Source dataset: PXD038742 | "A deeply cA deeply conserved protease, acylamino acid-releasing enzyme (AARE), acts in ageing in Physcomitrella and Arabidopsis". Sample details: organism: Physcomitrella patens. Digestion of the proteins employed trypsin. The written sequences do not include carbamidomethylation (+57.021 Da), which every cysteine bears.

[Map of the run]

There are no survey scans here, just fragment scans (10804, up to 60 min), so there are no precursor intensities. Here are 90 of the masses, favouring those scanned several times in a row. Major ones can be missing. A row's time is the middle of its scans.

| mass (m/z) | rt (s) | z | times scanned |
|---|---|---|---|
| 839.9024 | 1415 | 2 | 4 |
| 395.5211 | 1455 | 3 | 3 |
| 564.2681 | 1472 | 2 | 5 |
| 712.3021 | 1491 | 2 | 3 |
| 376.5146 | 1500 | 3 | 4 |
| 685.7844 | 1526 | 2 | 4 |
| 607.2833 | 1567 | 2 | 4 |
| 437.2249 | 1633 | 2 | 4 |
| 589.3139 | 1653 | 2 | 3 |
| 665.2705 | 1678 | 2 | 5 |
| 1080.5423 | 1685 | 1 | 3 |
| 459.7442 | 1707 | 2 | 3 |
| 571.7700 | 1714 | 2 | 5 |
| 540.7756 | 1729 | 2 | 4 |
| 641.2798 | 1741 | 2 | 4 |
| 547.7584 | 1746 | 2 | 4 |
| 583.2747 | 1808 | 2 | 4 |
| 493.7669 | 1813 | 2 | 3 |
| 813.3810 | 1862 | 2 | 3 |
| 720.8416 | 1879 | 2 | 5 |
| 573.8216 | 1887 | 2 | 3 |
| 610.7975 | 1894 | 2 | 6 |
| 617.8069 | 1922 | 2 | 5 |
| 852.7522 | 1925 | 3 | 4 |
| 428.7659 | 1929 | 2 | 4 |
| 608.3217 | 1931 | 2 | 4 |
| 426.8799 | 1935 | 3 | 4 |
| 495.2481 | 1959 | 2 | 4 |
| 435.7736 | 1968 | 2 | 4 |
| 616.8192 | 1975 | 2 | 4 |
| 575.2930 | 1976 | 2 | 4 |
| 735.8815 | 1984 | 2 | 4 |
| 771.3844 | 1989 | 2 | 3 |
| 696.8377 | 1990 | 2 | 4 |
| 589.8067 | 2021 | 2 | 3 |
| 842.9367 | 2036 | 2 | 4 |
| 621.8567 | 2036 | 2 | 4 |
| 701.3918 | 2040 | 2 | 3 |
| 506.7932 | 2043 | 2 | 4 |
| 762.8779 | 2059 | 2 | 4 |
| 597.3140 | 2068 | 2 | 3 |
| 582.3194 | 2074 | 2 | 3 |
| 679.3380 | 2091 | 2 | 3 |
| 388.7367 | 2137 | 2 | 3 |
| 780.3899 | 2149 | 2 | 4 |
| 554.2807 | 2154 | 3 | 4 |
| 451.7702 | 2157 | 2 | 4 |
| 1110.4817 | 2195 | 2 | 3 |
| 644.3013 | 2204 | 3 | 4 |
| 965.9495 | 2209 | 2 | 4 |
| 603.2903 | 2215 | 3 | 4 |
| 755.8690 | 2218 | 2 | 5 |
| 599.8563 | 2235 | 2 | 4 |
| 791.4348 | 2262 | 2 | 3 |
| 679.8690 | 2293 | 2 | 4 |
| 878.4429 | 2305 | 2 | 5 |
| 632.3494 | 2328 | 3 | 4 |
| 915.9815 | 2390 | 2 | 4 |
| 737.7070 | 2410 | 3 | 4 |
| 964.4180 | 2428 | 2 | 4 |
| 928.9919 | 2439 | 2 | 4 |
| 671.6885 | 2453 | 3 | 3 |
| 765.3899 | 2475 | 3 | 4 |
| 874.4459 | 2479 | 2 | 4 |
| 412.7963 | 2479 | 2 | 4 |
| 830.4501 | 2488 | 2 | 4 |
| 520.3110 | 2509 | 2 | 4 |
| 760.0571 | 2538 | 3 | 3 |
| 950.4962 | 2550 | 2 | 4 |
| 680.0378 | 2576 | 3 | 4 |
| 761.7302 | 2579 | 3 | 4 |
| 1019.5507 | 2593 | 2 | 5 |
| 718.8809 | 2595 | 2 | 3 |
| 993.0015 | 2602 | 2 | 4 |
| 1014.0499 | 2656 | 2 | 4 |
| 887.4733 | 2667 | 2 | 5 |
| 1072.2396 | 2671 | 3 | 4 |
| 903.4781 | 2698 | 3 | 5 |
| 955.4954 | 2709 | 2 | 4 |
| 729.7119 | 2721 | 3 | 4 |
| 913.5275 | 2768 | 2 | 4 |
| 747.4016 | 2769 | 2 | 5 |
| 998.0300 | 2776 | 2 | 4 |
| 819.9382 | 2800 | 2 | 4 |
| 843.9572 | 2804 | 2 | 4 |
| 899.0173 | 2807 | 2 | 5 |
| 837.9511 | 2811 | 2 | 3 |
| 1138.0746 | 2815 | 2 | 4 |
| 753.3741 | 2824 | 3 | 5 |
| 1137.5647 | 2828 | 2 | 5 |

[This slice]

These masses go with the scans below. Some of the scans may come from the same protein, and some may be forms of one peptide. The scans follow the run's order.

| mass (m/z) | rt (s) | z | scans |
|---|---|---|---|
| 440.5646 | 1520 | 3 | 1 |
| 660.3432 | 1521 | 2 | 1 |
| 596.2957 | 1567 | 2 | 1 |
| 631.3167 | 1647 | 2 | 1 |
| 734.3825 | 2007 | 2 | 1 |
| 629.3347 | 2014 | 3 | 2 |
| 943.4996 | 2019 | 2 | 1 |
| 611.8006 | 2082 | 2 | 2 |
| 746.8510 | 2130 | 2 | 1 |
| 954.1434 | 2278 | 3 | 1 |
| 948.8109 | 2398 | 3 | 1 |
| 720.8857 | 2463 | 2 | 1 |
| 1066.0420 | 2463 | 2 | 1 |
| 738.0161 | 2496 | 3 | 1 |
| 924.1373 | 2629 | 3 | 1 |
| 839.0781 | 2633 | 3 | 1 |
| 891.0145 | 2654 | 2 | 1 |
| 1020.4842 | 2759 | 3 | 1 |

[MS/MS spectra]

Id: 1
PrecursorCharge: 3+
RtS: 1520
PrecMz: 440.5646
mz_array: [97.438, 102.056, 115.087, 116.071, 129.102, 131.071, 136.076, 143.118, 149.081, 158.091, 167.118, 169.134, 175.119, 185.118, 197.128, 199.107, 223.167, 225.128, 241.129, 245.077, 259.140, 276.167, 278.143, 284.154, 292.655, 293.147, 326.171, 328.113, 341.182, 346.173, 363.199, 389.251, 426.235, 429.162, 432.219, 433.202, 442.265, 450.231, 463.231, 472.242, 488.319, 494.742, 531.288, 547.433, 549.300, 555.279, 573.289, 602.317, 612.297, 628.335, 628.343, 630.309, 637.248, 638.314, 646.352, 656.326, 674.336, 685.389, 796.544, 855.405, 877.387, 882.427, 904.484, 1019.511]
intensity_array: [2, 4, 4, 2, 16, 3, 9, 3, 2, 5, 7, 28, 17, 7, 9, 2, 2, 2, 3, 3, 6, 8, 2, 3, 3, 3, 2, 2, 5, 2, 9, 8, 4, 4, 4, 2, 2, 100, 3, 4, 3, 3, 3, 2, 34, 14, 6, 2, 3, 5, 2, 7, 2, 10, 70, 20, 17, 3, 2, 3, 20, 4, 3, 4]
Fragment annotation:
102.056 → imm. E
158.091 → y1-NH3
169.134 → int. PV-CO
175.119 → y1
197.128 → int. PV
199.107 → int. TP
245.077 → int. DE
259.140 → y2-NH3
276.167 → y2
278.143 → b5-H2O 2+
326.171 → b3-NH3
346.173 → y3-NH3
363.199 → y3
432.219 → y4-H2O
433.202 → y4-NH3
450.231 → y4
472.242 → b4
531.288 → y5-H2O
549.300 → y5
555.279 → b5-H2O
573.289 → b5
628.343 → y6-H2O
646.352 → y6
656.326 → b6-H2O
674.336 → b6
Shortlist:
1. KVDETTPVSSTR [very strong]

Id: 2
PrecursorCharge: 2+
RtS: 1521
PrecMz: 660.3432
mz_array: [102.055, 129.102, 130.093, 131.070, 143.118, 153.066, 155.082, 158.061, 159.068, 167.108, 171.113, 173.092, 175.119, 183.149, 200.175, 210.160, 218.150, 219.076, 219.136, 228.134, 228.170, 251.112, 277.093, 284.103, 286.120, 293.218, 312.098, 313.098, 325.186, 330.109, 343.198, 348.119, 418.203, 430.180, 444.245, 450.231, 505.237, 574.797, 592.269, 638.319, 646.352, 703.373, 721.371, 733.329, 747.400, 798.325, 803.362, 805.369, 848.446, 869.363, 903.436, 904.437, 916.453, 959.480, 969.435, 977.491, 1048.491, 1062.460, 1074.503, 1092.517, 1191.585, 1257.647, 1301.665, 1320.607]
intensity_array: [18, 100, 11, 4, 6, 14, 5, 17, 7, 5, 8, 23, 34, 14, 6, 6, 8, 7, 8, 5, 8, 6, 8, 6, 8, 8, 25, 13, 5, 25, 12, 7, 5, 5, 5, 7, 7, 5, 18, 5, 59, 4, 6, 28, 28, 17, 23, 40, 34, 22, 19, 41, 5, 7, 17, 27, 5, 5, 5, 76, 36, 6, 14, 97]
Same neutral mass as scan 1, in a different charge state and at about the same time. Shared peaks include that scan's y1, y4 and y6.
Fragment annotation:
102.055 → imm. E
175.119 → y1
200.175 → a2
210.160 → b2-H2O
228.170 → b2
325.186 → b3-H2O
343.198 → b3
450.231 → y4
646.352 → y6
747.400 → y7
848.446 → y8
959.480 → y9-H2O
977.491 → y9
1074.503 → y10-H2O
1092.517 → y10
1191.585 → y11
Shortlist:
1. KVDETTPVSSTR [very strong]

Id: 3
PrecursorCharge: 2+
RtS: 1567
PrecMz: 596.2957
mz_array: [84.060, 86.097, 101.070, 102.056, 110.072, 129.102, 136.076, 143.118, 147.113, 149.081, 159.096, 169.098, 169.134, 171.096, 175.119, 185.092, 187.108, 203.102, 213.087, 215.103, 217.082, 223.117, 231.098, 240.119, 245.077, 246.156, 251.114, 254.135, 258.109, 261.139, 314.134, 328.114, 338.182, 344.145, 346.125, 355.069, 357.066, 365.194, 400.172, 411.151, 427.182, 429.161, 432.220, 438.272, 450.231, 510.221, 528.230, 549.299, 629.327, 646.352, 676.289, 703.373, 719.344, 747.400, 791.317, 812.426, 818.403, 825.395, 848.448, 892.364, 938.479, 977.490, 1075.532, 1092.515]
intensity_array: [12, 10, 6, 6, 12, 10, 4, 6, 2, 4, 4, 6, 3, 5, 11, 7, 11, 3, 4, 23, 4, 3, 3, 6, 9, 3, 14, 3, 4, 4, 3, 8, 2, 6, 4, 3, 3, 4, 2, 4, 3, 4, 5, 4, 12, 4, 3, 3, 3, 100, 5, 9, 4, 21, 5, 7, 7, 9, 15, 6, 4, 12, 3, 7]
Relative to scan 2, the neutral mass is about 128.10 Da lighter. Recurring here: scan 2's y1, y4, y6, y7, y8, y9 and y10. Shifted by that mass: that scan's b3 to 215.103 (b2 here).
Fragment annotation:
102.056 → imm. E
175.119 → y1
185.092 → int. TT-H2O
187.108 → a2
203.102 → int. TT
213.087 → int. ET-H2O
215.103 → b2
217.082 → int. DE-CO
231.098 → int. ET
245.077 → int. DE
328.114 → int. DET-H2O
344.145 → b3
346.125 → int. DET
365.194 → y7-H2O 2+
427.182 → b4-H2O
432.220 → y4-H2O
450.231 → y4
528.230 → b5-H2O
549.299 → y5
629.327 → y6-NH3
646.352 → y6
747.400 → y7
848.448 → y8
977.490 → y9
1092.515 → y10
Shortlist:
1. VDETTPVSSTR [very strong]

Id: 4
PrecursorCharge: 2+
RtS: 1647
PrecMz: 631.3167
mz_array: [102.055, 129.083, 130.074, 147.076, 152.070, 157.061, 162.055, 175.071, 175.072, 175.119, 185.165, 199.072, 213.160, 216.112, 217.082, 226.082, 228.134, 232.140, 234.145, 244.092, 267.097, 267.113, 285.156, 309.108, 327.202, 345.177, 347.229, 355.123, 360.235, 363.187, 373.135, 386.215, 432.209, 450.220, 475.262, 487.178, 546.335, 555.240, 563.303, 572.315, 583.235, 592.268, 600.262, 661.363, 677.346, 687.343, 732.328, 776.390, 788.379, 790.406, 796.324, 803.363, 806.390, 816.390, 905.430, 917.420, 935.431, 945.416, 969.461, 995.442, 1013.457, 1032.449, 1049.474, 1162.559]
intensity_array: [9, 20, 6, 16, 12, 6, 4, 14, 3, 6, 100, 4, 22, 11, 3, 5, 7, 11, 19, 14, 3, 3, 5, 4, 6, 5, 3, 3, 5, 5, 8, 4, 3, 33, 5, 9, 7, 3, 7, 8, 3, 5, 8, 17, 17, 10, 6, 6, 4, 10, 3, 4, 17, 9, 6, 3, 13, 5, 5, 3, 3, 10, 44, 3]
Fragment annotation:
102.055 → imm. E
185.165 → a2
199.072 → int. SE-H2O
213.160 → b2
217.082 → int. SE
226.082 → int. NE-H2O
228.134 → int. IN
234.145 → y2
244.092 → int. NE
327.202 → b3
345.177 → y3-H2O
355.123 → int. NEE-H2O
363.187 → y3
373.135 → int. NEE
432.209 → y4-H2O
450.220 → y4
487.178 → int. NEEN
563.303 → y5
677.346 → y6
788.379 → y7-H2O
806.390 → y7
917.420 → y8-H2O
935.431 → y8
1032.449 → y9-NH3
1049.474 → y9
1162.559 → y10
Shortlist:
1. VINEENISESK [very strong]

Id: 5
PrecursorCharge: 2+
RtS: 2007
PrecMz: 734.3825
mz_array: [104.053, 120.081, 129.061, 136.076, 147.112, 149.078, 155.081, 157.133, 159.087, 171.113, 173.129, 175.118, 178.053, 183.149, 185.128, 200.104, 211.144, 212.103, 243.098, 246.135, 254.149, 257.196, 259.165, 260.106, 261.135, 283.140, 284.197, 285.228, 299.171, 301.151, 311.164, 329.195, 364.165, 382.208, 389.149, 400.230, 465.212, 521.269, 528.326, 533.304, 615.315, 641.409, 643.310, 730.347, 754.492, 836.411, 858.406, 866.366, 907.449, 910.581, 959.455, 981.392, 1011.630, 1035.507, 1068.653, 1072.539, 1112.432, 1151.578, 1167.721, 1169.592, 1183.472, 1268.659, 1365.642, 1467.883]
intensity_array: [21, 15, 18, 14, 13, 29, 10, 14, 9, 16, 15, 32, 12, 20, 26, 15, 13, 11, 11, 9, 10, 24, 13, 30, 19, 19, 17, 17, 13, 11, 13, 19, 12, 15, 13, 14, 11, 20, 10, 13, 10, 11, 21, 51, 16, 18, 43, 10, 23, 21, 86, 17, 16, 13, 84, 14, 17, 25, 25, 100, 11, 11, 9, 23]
Fragment annotation:
157.133 → a2
175.118 → y1
185.128 → b2
283.140 → int. ANP
299.171 → b3
329.195 → y3
643.310 → y7
730.347 → y8
858.406 → y9
959.455 → y10
1072.539 → y11
1151.578 → y12-H2O
1169.592 → y12
Shortlist:
1. LANPLTQSGGAEGPR [very strong]

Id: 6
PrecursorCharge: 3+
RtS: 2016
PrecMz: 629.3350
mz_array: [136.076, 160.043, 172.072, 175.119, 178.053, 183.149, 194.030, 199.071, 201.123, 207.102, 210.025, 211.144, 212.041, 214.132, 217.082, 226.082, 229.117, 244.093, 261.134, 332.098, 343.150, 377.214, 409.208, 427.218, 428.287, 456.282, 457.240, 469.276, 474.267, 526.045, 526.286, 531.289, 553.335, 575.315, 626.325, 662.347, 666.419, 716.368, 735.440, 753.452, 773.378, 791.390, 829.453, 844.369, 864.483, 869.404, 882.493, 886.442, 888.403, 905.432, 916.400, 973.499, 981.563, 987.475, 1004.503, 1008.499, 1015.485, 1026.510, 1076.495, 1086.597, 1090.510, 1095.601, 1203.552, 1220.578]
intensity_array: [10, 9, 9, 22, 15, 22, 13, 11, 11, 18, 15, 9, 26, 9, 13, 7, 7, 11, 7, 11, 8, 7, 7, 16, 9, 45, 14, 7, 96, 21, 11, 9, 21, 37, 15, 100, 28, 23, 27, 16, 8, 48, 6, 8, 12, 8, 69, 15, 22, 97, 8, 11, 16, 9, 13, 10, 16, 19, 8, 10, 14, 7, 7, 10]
Fragment annotation:
175.119 → y1
199.071 → int. SE-H2O
201.123 → int. IS
211.144 → b2-NH3
217.082 → int. SE
226.082 → int. NE-H2O
229.117 → int. VE
244.093 → int. NE
377.214 → y3
427.218 → int. PISE
428.287 → a4
456.282 → b4
457.240 → y4-NH3
474.267 → y4
526.286 → int. PISEV
553.335 → b5
575.315 → y5
662.347 → y6
666.419 → b6
735.440 → b7-H2O
753.452 → b7
773.378 → y7-H2O
791.390 → y7
864.483 → b8-H2O
882.493 → b8
888.403 → y8-NH3
905.432 → y8
981.563 → b9
987.475 → y9-NH3
1004.503 → y9
1095.601 → b10
1203.552 → y11-NH3
1220.578 → y11
Shortlist:
1. KVEVPISEVNESTPTTR [very strong]

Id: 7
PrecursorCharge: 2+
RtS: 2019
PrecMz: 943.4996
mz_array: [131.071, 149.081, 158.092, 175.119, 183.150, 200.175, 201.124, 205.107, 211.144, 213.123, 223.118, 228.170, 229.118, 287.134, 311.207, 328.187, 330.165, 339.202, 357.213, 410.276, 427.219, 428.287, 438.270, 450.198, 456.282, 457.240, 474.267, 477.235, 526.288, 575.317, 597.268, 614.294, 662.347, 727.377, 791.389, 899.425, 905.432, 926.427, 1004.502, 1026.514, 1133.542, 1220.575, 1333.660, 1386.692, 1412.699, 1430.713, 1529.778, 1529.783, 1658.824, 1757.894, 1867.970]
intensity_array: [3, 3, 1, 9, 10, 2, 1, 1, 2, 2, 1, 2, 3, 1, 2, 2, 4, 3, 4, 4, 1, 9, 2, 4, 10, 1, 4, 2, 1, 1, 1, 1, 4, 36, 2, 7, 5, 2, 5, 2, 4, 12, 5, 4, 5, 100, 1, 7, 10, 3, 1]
Same neutral mass as scan 6, in a different charge state and at about the same time. Recurring here: scan 6's y1, y4, y5, y6, y7, y8, y9 and y11.
Fragment annotation:
158.092 → y1-NH3
175.119 → y1
200.175 → a2
201.124 → int. IS
211.144 → b2-NH3
228.170 → b2
229.118 → int. VE
328.187 → int. VEV
330.165 → int. ISE
339.202 → b3-H2O
357.213 → b3
427.219 → int. PISE
428.287 → a4
438.270 → b4-H2O
456.282 → b4
457.240 → y4-NH3
474.267 → y4
526.288 → int. PISEV
575.317 → y5
662.347 → y6
791.389 → y7
905.432 → y8
1004.502 → y9
1133.542 → y10
1220.575 → y11
1333.660 → y12
1430.713 → y13
1529.783 → y14
1658.824 → y15
1757.894 → y16
Shortlist:
1. KVEVPISEVNESTPTTR [very strong]

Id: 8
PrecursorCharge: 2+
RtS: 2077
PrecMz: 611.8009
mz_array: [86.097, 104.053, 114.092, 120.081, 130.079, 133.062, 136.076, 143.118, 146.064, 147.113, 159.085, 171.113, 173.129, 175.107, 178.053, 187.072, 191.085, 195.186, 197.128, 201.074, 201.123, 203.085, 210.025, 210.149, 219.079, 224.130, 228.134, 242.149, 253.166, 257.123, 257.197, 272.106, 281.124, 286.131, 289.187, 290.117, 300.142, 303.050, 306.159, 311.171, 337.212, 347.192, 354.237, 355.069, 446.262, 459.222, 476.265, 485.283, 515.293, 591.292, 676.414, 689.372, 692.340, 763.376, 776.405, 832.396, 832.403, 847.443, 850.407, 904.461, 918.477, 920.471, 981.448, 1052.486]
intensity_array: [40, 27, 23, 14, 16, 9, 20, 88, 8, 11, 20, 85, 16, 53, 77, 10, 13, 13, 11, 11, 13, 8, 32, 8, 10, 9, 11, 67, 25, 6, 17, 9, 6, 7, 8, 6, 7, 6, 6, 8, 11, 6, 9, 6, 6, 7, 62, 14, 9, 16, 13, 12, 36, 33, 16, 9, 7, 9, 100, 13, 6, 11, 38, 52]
Fragment annotation:
86.097 → imm. L/I
104.053 → imm. M
143.118 → a2
171.113 → b2
191.085 → int. MS-CO
203.085 → int. AM
219.079 → int. MS
242.149 → b3
272.106 → int. AMS-H2O
290.117 → int. AMS
306.159 → y2
476.265 → y4
591.292 → y5
692.340 → y6
763.376 → y7
832.396 → y8-H2O
850.407 → y8
981.448 → y9
1052.486 → y10
Shortlist:
1. AVAMSATDGLMR [very strong]

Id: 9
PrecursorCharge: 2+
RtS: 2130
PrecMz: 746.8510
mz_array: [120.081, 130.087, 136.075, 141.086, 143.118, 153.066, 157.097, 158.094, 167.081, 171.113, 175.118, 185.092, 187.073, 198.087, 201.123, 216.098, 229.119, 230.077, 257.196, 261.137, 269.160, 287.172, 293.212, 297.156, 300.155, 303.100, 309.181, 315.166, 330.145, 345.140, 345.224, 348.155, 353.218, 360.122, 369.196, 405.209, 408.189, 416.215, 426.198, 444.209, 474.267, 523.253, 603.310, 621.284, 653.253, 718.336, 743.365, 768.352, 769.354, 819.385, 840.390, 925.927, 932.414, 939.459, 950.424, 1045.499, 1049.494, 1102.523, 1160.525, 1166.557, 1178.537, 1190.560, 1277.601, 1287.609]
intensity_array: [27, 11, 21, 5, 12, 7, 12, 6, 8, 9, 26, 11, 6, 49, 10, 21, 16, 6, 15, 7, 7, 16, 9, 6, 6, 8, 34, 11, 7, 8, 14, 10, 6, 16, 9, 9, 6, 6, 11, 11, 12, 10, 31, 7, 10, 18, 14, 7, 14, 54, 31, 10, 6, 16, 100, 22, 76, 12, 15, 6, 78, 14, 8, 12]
Fragment annotation:
143.118 → int. AV-CO
158.094 → y1-NH3
171.113 → int. AV
175.118 → y1
187.073 → int. EG
198.087 → b3-H2O
201.123 → int. VE-CO
216.098 → b3
229.119 → int. VE
287.172 → a4
297.156 → b4-H2O
300.155 → int. AVE
315.166 → b4
345.224 → y3
416.215 → a5
426.198 → b5-H2O
444.209 → b5
474.267 → y4
603.310 → y5
718.336 → y6
819.385 → y7
932.414 → y8-H2O
950.424 → y8
1049.494 → y9
1160.525 → y10-H2O
1178.537 → y10
1277.601 → y11
Shortlist:
1. GSAVEVMTDEEGLR [very strong]

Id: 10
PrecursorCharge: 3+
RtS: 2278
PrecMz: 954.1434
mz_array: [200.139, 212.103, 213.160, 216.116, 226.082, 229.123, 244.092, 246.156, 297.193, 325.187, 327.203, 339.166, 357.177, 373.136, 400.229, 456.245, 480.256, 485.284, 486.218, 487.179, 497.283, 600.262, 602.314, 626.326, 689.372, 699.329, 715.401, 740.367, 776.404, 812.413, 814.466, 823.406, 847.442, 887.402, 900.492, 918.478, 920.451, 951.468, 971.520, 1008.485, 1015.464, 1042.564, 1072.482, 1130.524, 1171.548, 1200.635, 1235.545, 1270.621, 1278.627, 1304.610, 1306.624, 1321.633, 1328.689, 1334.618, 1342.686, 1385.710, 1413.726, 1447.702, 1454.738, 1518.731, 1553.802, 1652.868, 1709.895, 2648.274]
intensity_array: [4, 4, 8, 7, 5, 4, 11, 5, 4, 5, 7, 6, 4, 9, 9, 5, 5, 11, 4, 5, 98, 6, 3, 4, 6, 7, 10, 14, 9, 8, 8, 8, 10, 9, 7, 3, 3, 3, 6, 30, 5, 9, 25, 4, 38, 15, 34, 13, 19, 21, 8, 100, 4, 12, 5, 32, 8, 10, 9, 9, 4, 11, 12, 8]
Compared with scan 4, this peptide measures about 1598.79 Da heavier. Recurring here: that scan's b2 and b3. Shifted by that mass: that scan's y9 to 2648.274 (y24 here).
Fragment annotation:
213.160 → b2
246.156 → y2
327.203 → b3
339.166 → int. INE-H2O
357.177 → int. INE
373.136 → int. NEE
400.229 → y4
456.245 → b4
480.256 → y5-NH3
486.218 → int. INEE
487.179 → int. NEEN
497.283 → y5
626.326 → y6
699.329 → b6
740.367 → y7
812.413 → b7
823.406 → y8-CH4SO
887.402 → y8
951.468 → y9-CH4SO
1008.485 → y10-CH4SO
1015.464 → y9
1072.482 → y10
1171.548 → y11-CH4SO
1235.545 → y11
1270.621 → b23-H2O 2+
1334.618 → y12
1342.686 → b12
1413.726 → b13
1447.702 → y13
1454.738 → y14-CH4SO
1518.731 → y14
1553.802 → y15-CH4SO
2648.274 → y24
Shortlist:
1. VINEENISESKVALVYGQM(+15.99)NEPPGAR [very strong]

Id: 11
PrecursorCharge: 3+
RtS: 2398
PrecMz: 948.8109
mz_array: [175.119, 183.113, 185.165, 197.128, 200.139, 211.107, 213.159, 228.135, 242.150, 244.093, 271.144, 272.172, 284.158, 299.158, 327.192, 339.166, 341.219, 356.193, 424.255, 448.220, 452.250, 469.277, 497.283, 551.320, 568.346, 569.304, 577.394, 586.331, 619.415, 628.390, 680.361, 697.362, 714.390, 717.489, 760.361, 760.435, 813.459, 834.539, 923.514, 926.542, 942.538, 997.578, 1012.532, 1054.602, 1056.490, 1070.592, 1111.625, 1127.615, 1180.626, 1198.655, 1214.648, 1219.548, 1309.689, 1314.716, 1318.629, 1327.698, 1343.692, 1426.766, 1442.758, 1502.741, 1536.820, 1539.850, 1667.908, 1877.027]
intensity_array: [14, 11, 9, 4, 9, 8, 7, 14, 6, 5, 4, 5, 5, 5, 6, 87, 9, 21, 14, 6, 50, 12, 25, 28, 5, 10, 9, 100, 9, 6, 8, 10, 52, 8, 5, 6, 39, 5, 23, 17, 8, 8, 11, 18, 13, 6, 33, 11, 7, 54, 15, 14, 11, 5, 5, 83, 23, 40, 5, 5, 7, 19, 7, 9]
Compared with scan 10, this peptide measures about 16.00 Da lighter. Recurring here: that scan's b2 and y5. Shifted by that mass: that scan's y10 to 1056.490, y11 to 1219.548, y12 to 1318.629, y14 to 1502.741.
Fragment annotation:
175.119 → y1
185.165 → a2
213.159 → b2
497.283 → y5
1056.490 → y10
1219.548 → y11
1318.629 → y12
1502.741 → y14
Shortlist:
1. VINEENISESKVALVYGQMNEPPGAR [strong]

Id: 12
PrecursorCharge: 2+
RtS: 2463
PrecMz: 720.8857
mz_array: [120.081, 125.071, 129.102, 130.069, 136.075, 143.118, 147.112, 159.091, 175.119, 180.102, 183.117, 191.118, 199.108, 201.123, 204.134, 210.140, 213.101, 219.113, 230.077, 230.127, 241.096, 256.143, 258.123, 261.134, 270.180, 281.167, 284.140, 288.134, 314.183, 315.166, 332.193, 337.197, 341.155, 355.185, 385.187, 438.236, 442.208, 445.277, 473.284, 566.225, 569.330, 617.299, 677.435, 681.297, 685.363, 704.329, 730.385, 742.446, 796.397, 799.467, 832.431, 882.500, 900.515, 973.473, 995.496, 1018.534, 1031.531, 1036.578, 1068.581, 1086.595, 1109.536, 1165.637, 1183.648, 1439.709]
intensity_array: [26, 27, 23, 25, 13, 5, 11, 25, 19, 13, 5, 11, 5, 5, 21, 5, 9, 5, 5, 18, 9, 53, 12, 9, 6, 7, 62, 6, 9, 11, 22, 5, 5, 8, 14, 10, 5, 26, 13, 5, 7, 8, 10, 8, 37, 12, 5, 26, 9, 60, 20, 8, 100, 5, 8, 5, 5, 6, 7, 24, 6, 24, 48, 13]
Fragment annotation:
129.102 → y1-H2O
147.112 → y1
159.091 → imm. W
199.108 → int. PT
201.123 → int. TV
204.134 → y2
230.127 → a2
256.143 → int. PW-CO
258.123 → b2
284.140 → int. PW
288.134 → int. WT
314.183 → y3-H2O
315.166 → y3-NH3
332.193 → y3
385.187 → int. PWT
442.208 → int. PWTG
445.277 → y4
742.446 → y7
799.467 → y8
882.500 → y9-H2O
900.515 → y9
1068.581 → y10-H2O
1086.595 → y10
1165.637 → y11-H2O
1183.648 → y11
Shortlist:
1. WAPWTGPTVIQGK [very strong]
Probably co-isolated: AFDNYFPDIANR (2+, m/z 721.84): y1 175.119, b2 219.113, y4 473.284, y6 685.363, y7 832.431, y8 995.496, y9 1109.536

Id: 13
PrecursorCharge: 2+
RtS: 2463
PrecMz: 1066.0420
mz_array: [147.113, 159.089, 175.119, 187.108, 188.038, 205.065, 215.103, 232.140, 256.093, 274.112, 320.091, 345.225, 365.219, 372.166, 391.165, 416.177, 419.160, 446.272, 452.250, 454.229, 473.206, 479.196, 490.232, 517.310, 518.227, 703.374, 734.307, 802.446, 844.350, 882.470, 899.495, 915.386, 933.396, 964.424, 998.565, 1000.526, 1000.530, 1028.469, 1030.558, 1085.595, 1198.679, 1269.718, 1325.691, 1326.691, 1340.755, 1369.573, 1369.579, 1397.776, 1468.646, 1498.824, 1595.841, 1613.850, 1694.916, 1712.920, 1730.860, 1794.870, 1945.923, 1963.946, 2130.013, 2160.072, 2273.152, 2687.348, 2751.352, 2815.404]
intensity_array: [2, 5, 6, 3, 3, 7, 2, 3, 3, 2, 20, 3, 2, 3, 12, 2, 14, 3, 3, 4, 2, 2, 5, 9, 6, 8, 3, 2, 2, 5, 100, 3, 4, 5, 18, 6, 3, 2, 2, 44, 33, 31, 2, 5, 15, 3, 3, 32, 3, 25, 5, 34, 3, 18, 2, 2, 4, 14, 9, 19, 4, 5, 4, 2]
Fragment annotation:
175.119 → y1
187.108 → int. SV
205.065 → b2
215.103 → int. DV
232.140 → y2
256.093 → b3-CH4SO
320.091 → b3
345.225 → y3
391.165 → a4
419.160 → b4
446.272 → y4
454.229 → b5-CH4SO
490.232 → a5
517.310 → y5
518.227 → b5
703.374 → y7
734.307 → b7
802.446 → y8
844.350 → b9-H2O
882.470 → y9-NH3
899.495 → y9
915.386 → b10-H2O
933.396 → b10
998.565 → y10
1028.469 → b11-H2O
1085.595 → y11
1198.679 → y12
1269.718 → y13
1340.755 → y14
1397.776 → y15
1498.824 → y16
1595.841 → y17-H2O
1613.850 → y17
1694.916 → y18-H2O
1712.920 → y18
Shortlist:
1. GM(+15.99)DVVDTGAALSVPVGEATLGR [very strong]

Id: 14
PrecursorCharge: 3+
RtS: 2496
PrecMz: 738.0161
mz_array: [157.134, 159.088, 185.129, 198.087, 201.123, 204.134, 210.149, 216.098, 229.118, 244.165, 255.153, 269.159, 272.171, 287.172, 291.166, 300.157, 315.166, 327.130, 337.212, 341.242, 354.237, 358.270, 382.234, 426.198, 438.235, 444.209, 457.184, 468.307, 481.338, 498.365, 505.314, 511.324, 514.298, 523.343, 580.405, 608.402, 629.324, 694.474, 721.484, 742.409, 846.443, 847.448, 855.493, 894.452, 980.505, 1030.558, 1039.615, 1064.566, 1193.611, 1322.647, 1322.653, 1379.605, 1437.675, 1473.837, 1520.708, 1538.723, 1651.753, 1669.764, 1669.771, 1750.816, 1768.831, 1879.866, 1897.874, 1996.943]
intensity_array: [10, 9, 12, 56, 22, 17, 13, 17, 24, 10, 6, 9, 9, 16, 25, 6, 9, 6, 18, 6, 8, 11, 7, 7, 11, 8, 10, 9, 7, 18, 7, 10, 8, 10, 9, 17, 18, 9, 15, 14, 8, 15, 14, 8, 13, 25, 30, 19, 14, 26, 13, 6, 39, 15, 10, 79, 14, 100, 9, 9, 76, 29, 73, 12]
Compared with scan 9, this peptide measures about 719.34 Da heavier. Shared peaks include scan 9's b3, b4 and b5. Shifted by that mass: that scan's y1 to 894.452 (y8 here), y3 to 1064.566 (y10 here), y4 to 1193.611 (y11 here), y5 to 1322.647 (y12 here), y6 to 1437.675 (y13 here).
Fragment annotation:
198.087 → b3-H2O
201.123 → int. VE-CO
204.134 → y2
216.098 → b3
229.118 → int. VE
287.172 → a4
291.166 → y3
300.157 → int. AVE
315.166 → b4
426.198 → b5-H2O
438.235 → y4
444.209 → b5
894.452 → y8
1064.566 → y10
1193.611 → y11
1322.647 → y12
1437.675 → y13
1520.708 → y14-H2O
1538.723 → y14
1651.753 → y15-H2O
1669.764 → y15
1750.816 → y16-H2O
1768.831 → y16
1879.866 → y17-H2O
1897.874 → y17
1996.943 → y18
Shortlist:
1. GSAVEVMTDEEGLRGGWFSGK [very strong]

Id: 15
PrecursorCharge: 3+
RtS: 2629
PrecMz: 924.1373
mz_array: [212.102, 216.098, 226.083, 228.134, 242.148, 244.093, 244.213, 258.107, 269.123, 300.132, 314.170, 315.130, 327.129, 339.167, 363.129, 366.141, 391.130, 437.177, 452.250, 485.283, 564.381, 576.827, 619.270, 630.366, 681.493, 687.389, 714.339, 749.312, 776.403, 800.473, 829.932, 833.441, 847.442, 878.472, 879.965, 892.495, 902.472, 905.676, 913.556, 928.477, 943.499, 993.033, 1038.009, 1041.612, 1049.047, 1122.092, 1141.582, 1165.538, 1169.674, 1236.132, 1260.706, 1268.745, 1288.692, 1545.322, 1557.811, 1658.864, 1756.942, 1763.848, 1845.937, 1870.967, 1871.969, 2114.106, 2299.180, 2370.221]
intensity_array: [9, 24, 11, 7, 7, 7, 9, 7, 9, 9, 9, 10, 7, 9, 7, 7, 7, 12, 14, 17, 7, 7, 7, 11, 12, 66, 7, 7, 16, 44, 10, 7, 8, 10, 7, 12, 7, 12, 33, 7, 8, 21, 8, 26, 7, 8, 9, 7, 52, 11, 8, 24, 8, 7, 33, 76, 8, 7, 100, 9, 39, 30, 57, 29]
Fragment annotation:
216.098 → int. NT
228.134 → int. IN
242.148 → int. QL
258.107 → int. QE
300.132 → b3
315.130 → int. GQE
391.130 → int. TCE
576.827 → y10-NH3 2+
630.366 → y5
687.389 → y6
800.473 → y7
829.932 → y14 2+
913.556 → y8
993.033 → y17 2+
1041.612 → y9
1049.047 → y18-NH3 2+
1141.582 → y20-NH3 2+
1169.674 → y10
1236.132 → y22 2+
1268.745 → y11
1557.811 → y13
1658.864 → y14
1871.969 → y16
2114.106 → y18
2299.180 → y20
2370.221 → y21
Shortlist:
1. GQNTAGQEINVTCEVQQLLGNNKVR [very strong]

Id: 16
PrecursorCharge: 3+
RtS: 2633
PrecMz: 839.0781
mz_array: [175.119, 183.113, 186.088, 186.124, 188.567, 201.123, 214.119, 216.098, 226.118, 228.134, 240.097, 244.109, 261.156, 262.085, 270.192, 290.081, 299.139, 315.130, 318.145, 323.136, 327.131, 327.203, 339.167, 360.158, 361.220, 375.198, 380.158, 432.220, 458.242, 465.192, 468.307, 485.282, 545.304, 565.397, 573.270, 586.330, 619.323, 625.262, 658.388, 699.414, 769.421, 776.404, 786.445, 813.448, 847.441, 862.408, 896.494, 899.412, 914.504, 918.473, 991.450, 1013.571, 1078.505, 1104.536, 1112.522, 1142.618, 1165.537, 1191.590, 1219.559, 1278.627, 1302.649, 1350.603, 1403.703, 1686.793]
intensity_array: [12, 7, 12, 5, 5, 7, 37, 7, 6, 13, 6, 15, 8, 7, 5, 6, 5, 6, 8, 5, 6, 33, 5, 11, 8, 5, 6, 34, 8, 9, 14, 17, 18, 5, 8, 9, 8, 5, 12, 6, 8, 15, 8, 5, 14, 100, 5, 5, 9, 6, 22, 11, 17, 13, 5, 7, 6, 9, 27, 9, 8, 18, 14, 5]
Against scan 15, this peptide measures about 255.18 Da lighter. Shifted by that mass: that scan's y5 to 375.198 (y3 here), y6 to 432.220 (y4 here), y7 to 545.304 (y5 here), y8 to 658.388 (y6 here), y9 to 786.445 (y7 here).
Fragment annotation:
186.088 → b2
261.156 → y2
315.130 → int. GQE
327.203 → int. INV
375.198 → y3
432.220 → y4
545.304 → y5
658.388 → y6
769.421 → y7-NH3
786.445 → y7
899.412 → b9
914.504 → y8
1013.571 → y9
1112.522 → b11
1142.618 → y10
1302.649 → y11
1403.703 → y12
Shortlist:
1. GQNTAGQEINVTCEVQQLLGNNK [very strong]

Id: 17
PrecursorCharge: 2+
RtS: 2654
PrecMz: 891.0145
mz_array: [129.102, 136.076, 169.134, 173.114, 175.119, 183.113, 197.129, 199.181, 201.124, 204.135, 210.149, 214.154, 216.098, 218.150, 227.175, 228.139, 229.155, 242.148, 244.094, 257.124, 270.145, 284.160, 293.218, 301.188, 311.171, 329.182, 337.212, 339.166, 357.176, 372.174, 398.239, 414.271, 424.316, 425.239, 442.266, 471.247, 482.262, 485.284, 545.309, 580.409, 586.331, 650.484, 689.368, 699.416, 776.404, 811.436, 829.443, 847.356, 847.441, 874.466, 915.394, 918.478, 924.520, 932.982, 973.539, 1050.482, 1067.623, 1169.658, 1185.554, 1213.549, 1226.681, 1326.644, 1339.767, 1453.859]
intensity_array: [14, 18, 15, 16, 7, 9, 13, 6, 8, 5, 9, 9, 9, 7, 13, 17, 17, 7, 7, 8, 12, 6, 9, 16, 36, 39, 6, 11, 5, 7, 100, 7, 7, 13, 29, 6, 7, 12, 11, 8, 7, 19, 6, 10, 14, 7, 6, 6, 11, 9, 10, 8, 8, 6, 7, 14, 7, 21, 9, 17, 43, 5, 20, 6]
Fragment annotation:
129.102 → y1-H2O
169.134 → int. PV-CO
183.113 → b2-H2O
197.129 → int. PV
199.181 → int. II-CO
201.124 → b2
204.135 → y2
214.154 → int. QI-CO
216.098 → int. SQ
227.175 → int. II
242.148 → int. QI
284.160 → y3-NH3
301.188 → y3
311.171 → b3-H2O
329.182 → b3
398.239 → y4
414.271 → a4
425.239 → b4-NH3
442.266 → b4
545.309 → y5
973.539 → y9
1169.658 → y11
1226.681 → y12
1339.767 → y13
Shortlist:
1. ISQIIGPVLDVTFPPGK [very strong]

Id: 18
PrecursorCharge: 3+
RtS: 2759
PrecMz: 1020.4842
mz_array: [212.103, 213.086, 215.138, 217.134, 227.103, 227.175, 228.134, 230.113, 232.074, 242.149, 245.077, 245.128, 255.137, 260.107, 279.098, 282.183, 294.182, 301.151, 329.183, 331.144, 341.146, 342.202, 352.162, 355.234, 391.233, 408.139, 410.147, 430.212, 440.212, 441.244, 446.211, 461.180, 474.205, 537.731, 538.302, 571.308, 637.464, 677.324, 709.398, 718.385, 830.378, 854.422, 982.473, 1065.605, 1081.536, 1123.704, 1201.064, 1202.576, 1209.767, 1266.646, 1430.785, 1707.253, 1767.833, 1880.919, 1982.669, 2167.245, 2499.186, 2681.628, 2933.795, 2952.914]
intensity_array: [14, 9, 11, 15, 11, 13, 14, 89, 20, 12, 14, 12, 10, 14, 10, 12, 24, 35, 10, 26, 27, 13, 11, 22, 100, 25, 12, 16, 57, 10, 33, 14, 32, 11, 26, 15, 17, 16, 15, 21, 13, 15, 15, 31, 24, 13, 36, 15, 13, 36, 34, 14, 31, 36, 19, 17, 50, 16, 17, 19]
Fragment annotation:
212.103 → b2-H2O
213.086 → b2-NH3
230.113 → b2
294.182 → y2
301.151 → b3
331.144 → int. ACV
342.202 → int. ILD
391.233 → y3
408.139 → int. YDE
430.212 → int. ACVV
461.180 → b4
538.302 → y4
982.473 → y7
1081.536 → y8
1201.064 → y20 2+
1266.646 → y10
1767.833 → y15
1880.919 → y16
Shortlist:
1. TQACVVYDEILDDDGVGKVEEWFPFK [strong]

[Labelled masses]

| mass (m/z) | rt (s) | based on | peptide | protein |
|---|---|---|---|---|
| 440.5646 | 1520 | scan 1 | KVDETTPVSSTR | Agenet domain-containing protein (A0A7I4C1J7) |
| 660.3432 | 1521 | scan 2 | KVDETTPVSSTR | Agenet domain-containing protein (A0A7I4C1J7) |
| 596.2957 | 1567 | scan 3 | VDETTPVSSTR | Agenet domain-containing protein (A0A7I4C1J7) |
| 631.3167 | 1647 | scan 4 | VINEENISESK | atpB |
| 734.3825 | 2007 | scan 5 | LANPLTQSGGAEGPR | Agenet domain-containing protein (A0A7I4C1J7) |
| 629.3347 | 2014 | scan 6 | KVEVPISEVNESTPTTR | Agenet domain-containing protein (A0A7I4C1J7) |
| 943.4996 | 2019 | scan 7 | KVEVPISEVNESTPTTR | Agenet domain-containing protein (A0A7I4C1J7) |
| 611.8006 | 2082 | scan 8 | AVAMSATDGLMR | atpB |
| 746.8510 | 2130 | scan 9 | GSAVEVMTDEEGLR | Agenet domain-containing protein (A0A7I4C1J7) |
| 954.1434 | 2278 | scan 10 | VINEENISESKVALVYGQM(+15.99)NEPPGAR | atpB |
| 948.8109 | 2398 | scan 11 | VINEENISESKVALVYGQMNEPPGAR | atpB |
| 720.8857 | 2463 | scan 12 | WAPWTGPTVIQGK | Agenet domain-containing protein (A0A7I4C1J7) |
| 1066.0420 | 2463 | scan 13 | GM(+15.99)DVVDTGAALSVPVGEATLGR | atpB |
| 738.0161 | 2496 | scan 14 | GSAVEVMTDEEGLRGGWFSGK | Agenet domain-containing protein (A0A7I4C1J7) |
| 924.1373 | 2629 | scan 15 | GQNTAGQEINVTCEVQQLLGNNKVR | atpB |
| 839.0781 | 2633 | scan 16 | GQNTAGQEINVTCEVQQLLGNNK | atpB |
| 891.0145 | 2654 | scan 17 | ISQIIGPVLDVTFPPGK | atpB |
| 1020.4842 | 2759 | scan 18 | TQACVVYDEILDDDGVGKVEEWFPFK | Agenet domain-containing protein (A0A7I4C1J7) |

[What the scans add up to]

- Scans 1, 2, 3, 5, 6, 7, 9, 12, 14 and 18: 8 peptides of Agenet domain-containing protein (LOC112273075, A0A7I4C1J7, Physcomitrium patens). These scans cover residues 554-568, 711-731, 738-763, 861-873, 905-916 and 936-952 of its 1054 residues.
- Scans 4, 8, 10, 11, 13, 15, 16 and 17: 7 peptides of ATP synthase subunit beta, chloroplastic (atpB, P80658, Physcomitrium patens). These scans cover residues 23-39, 51-109 and 221-246 of its 494 residues.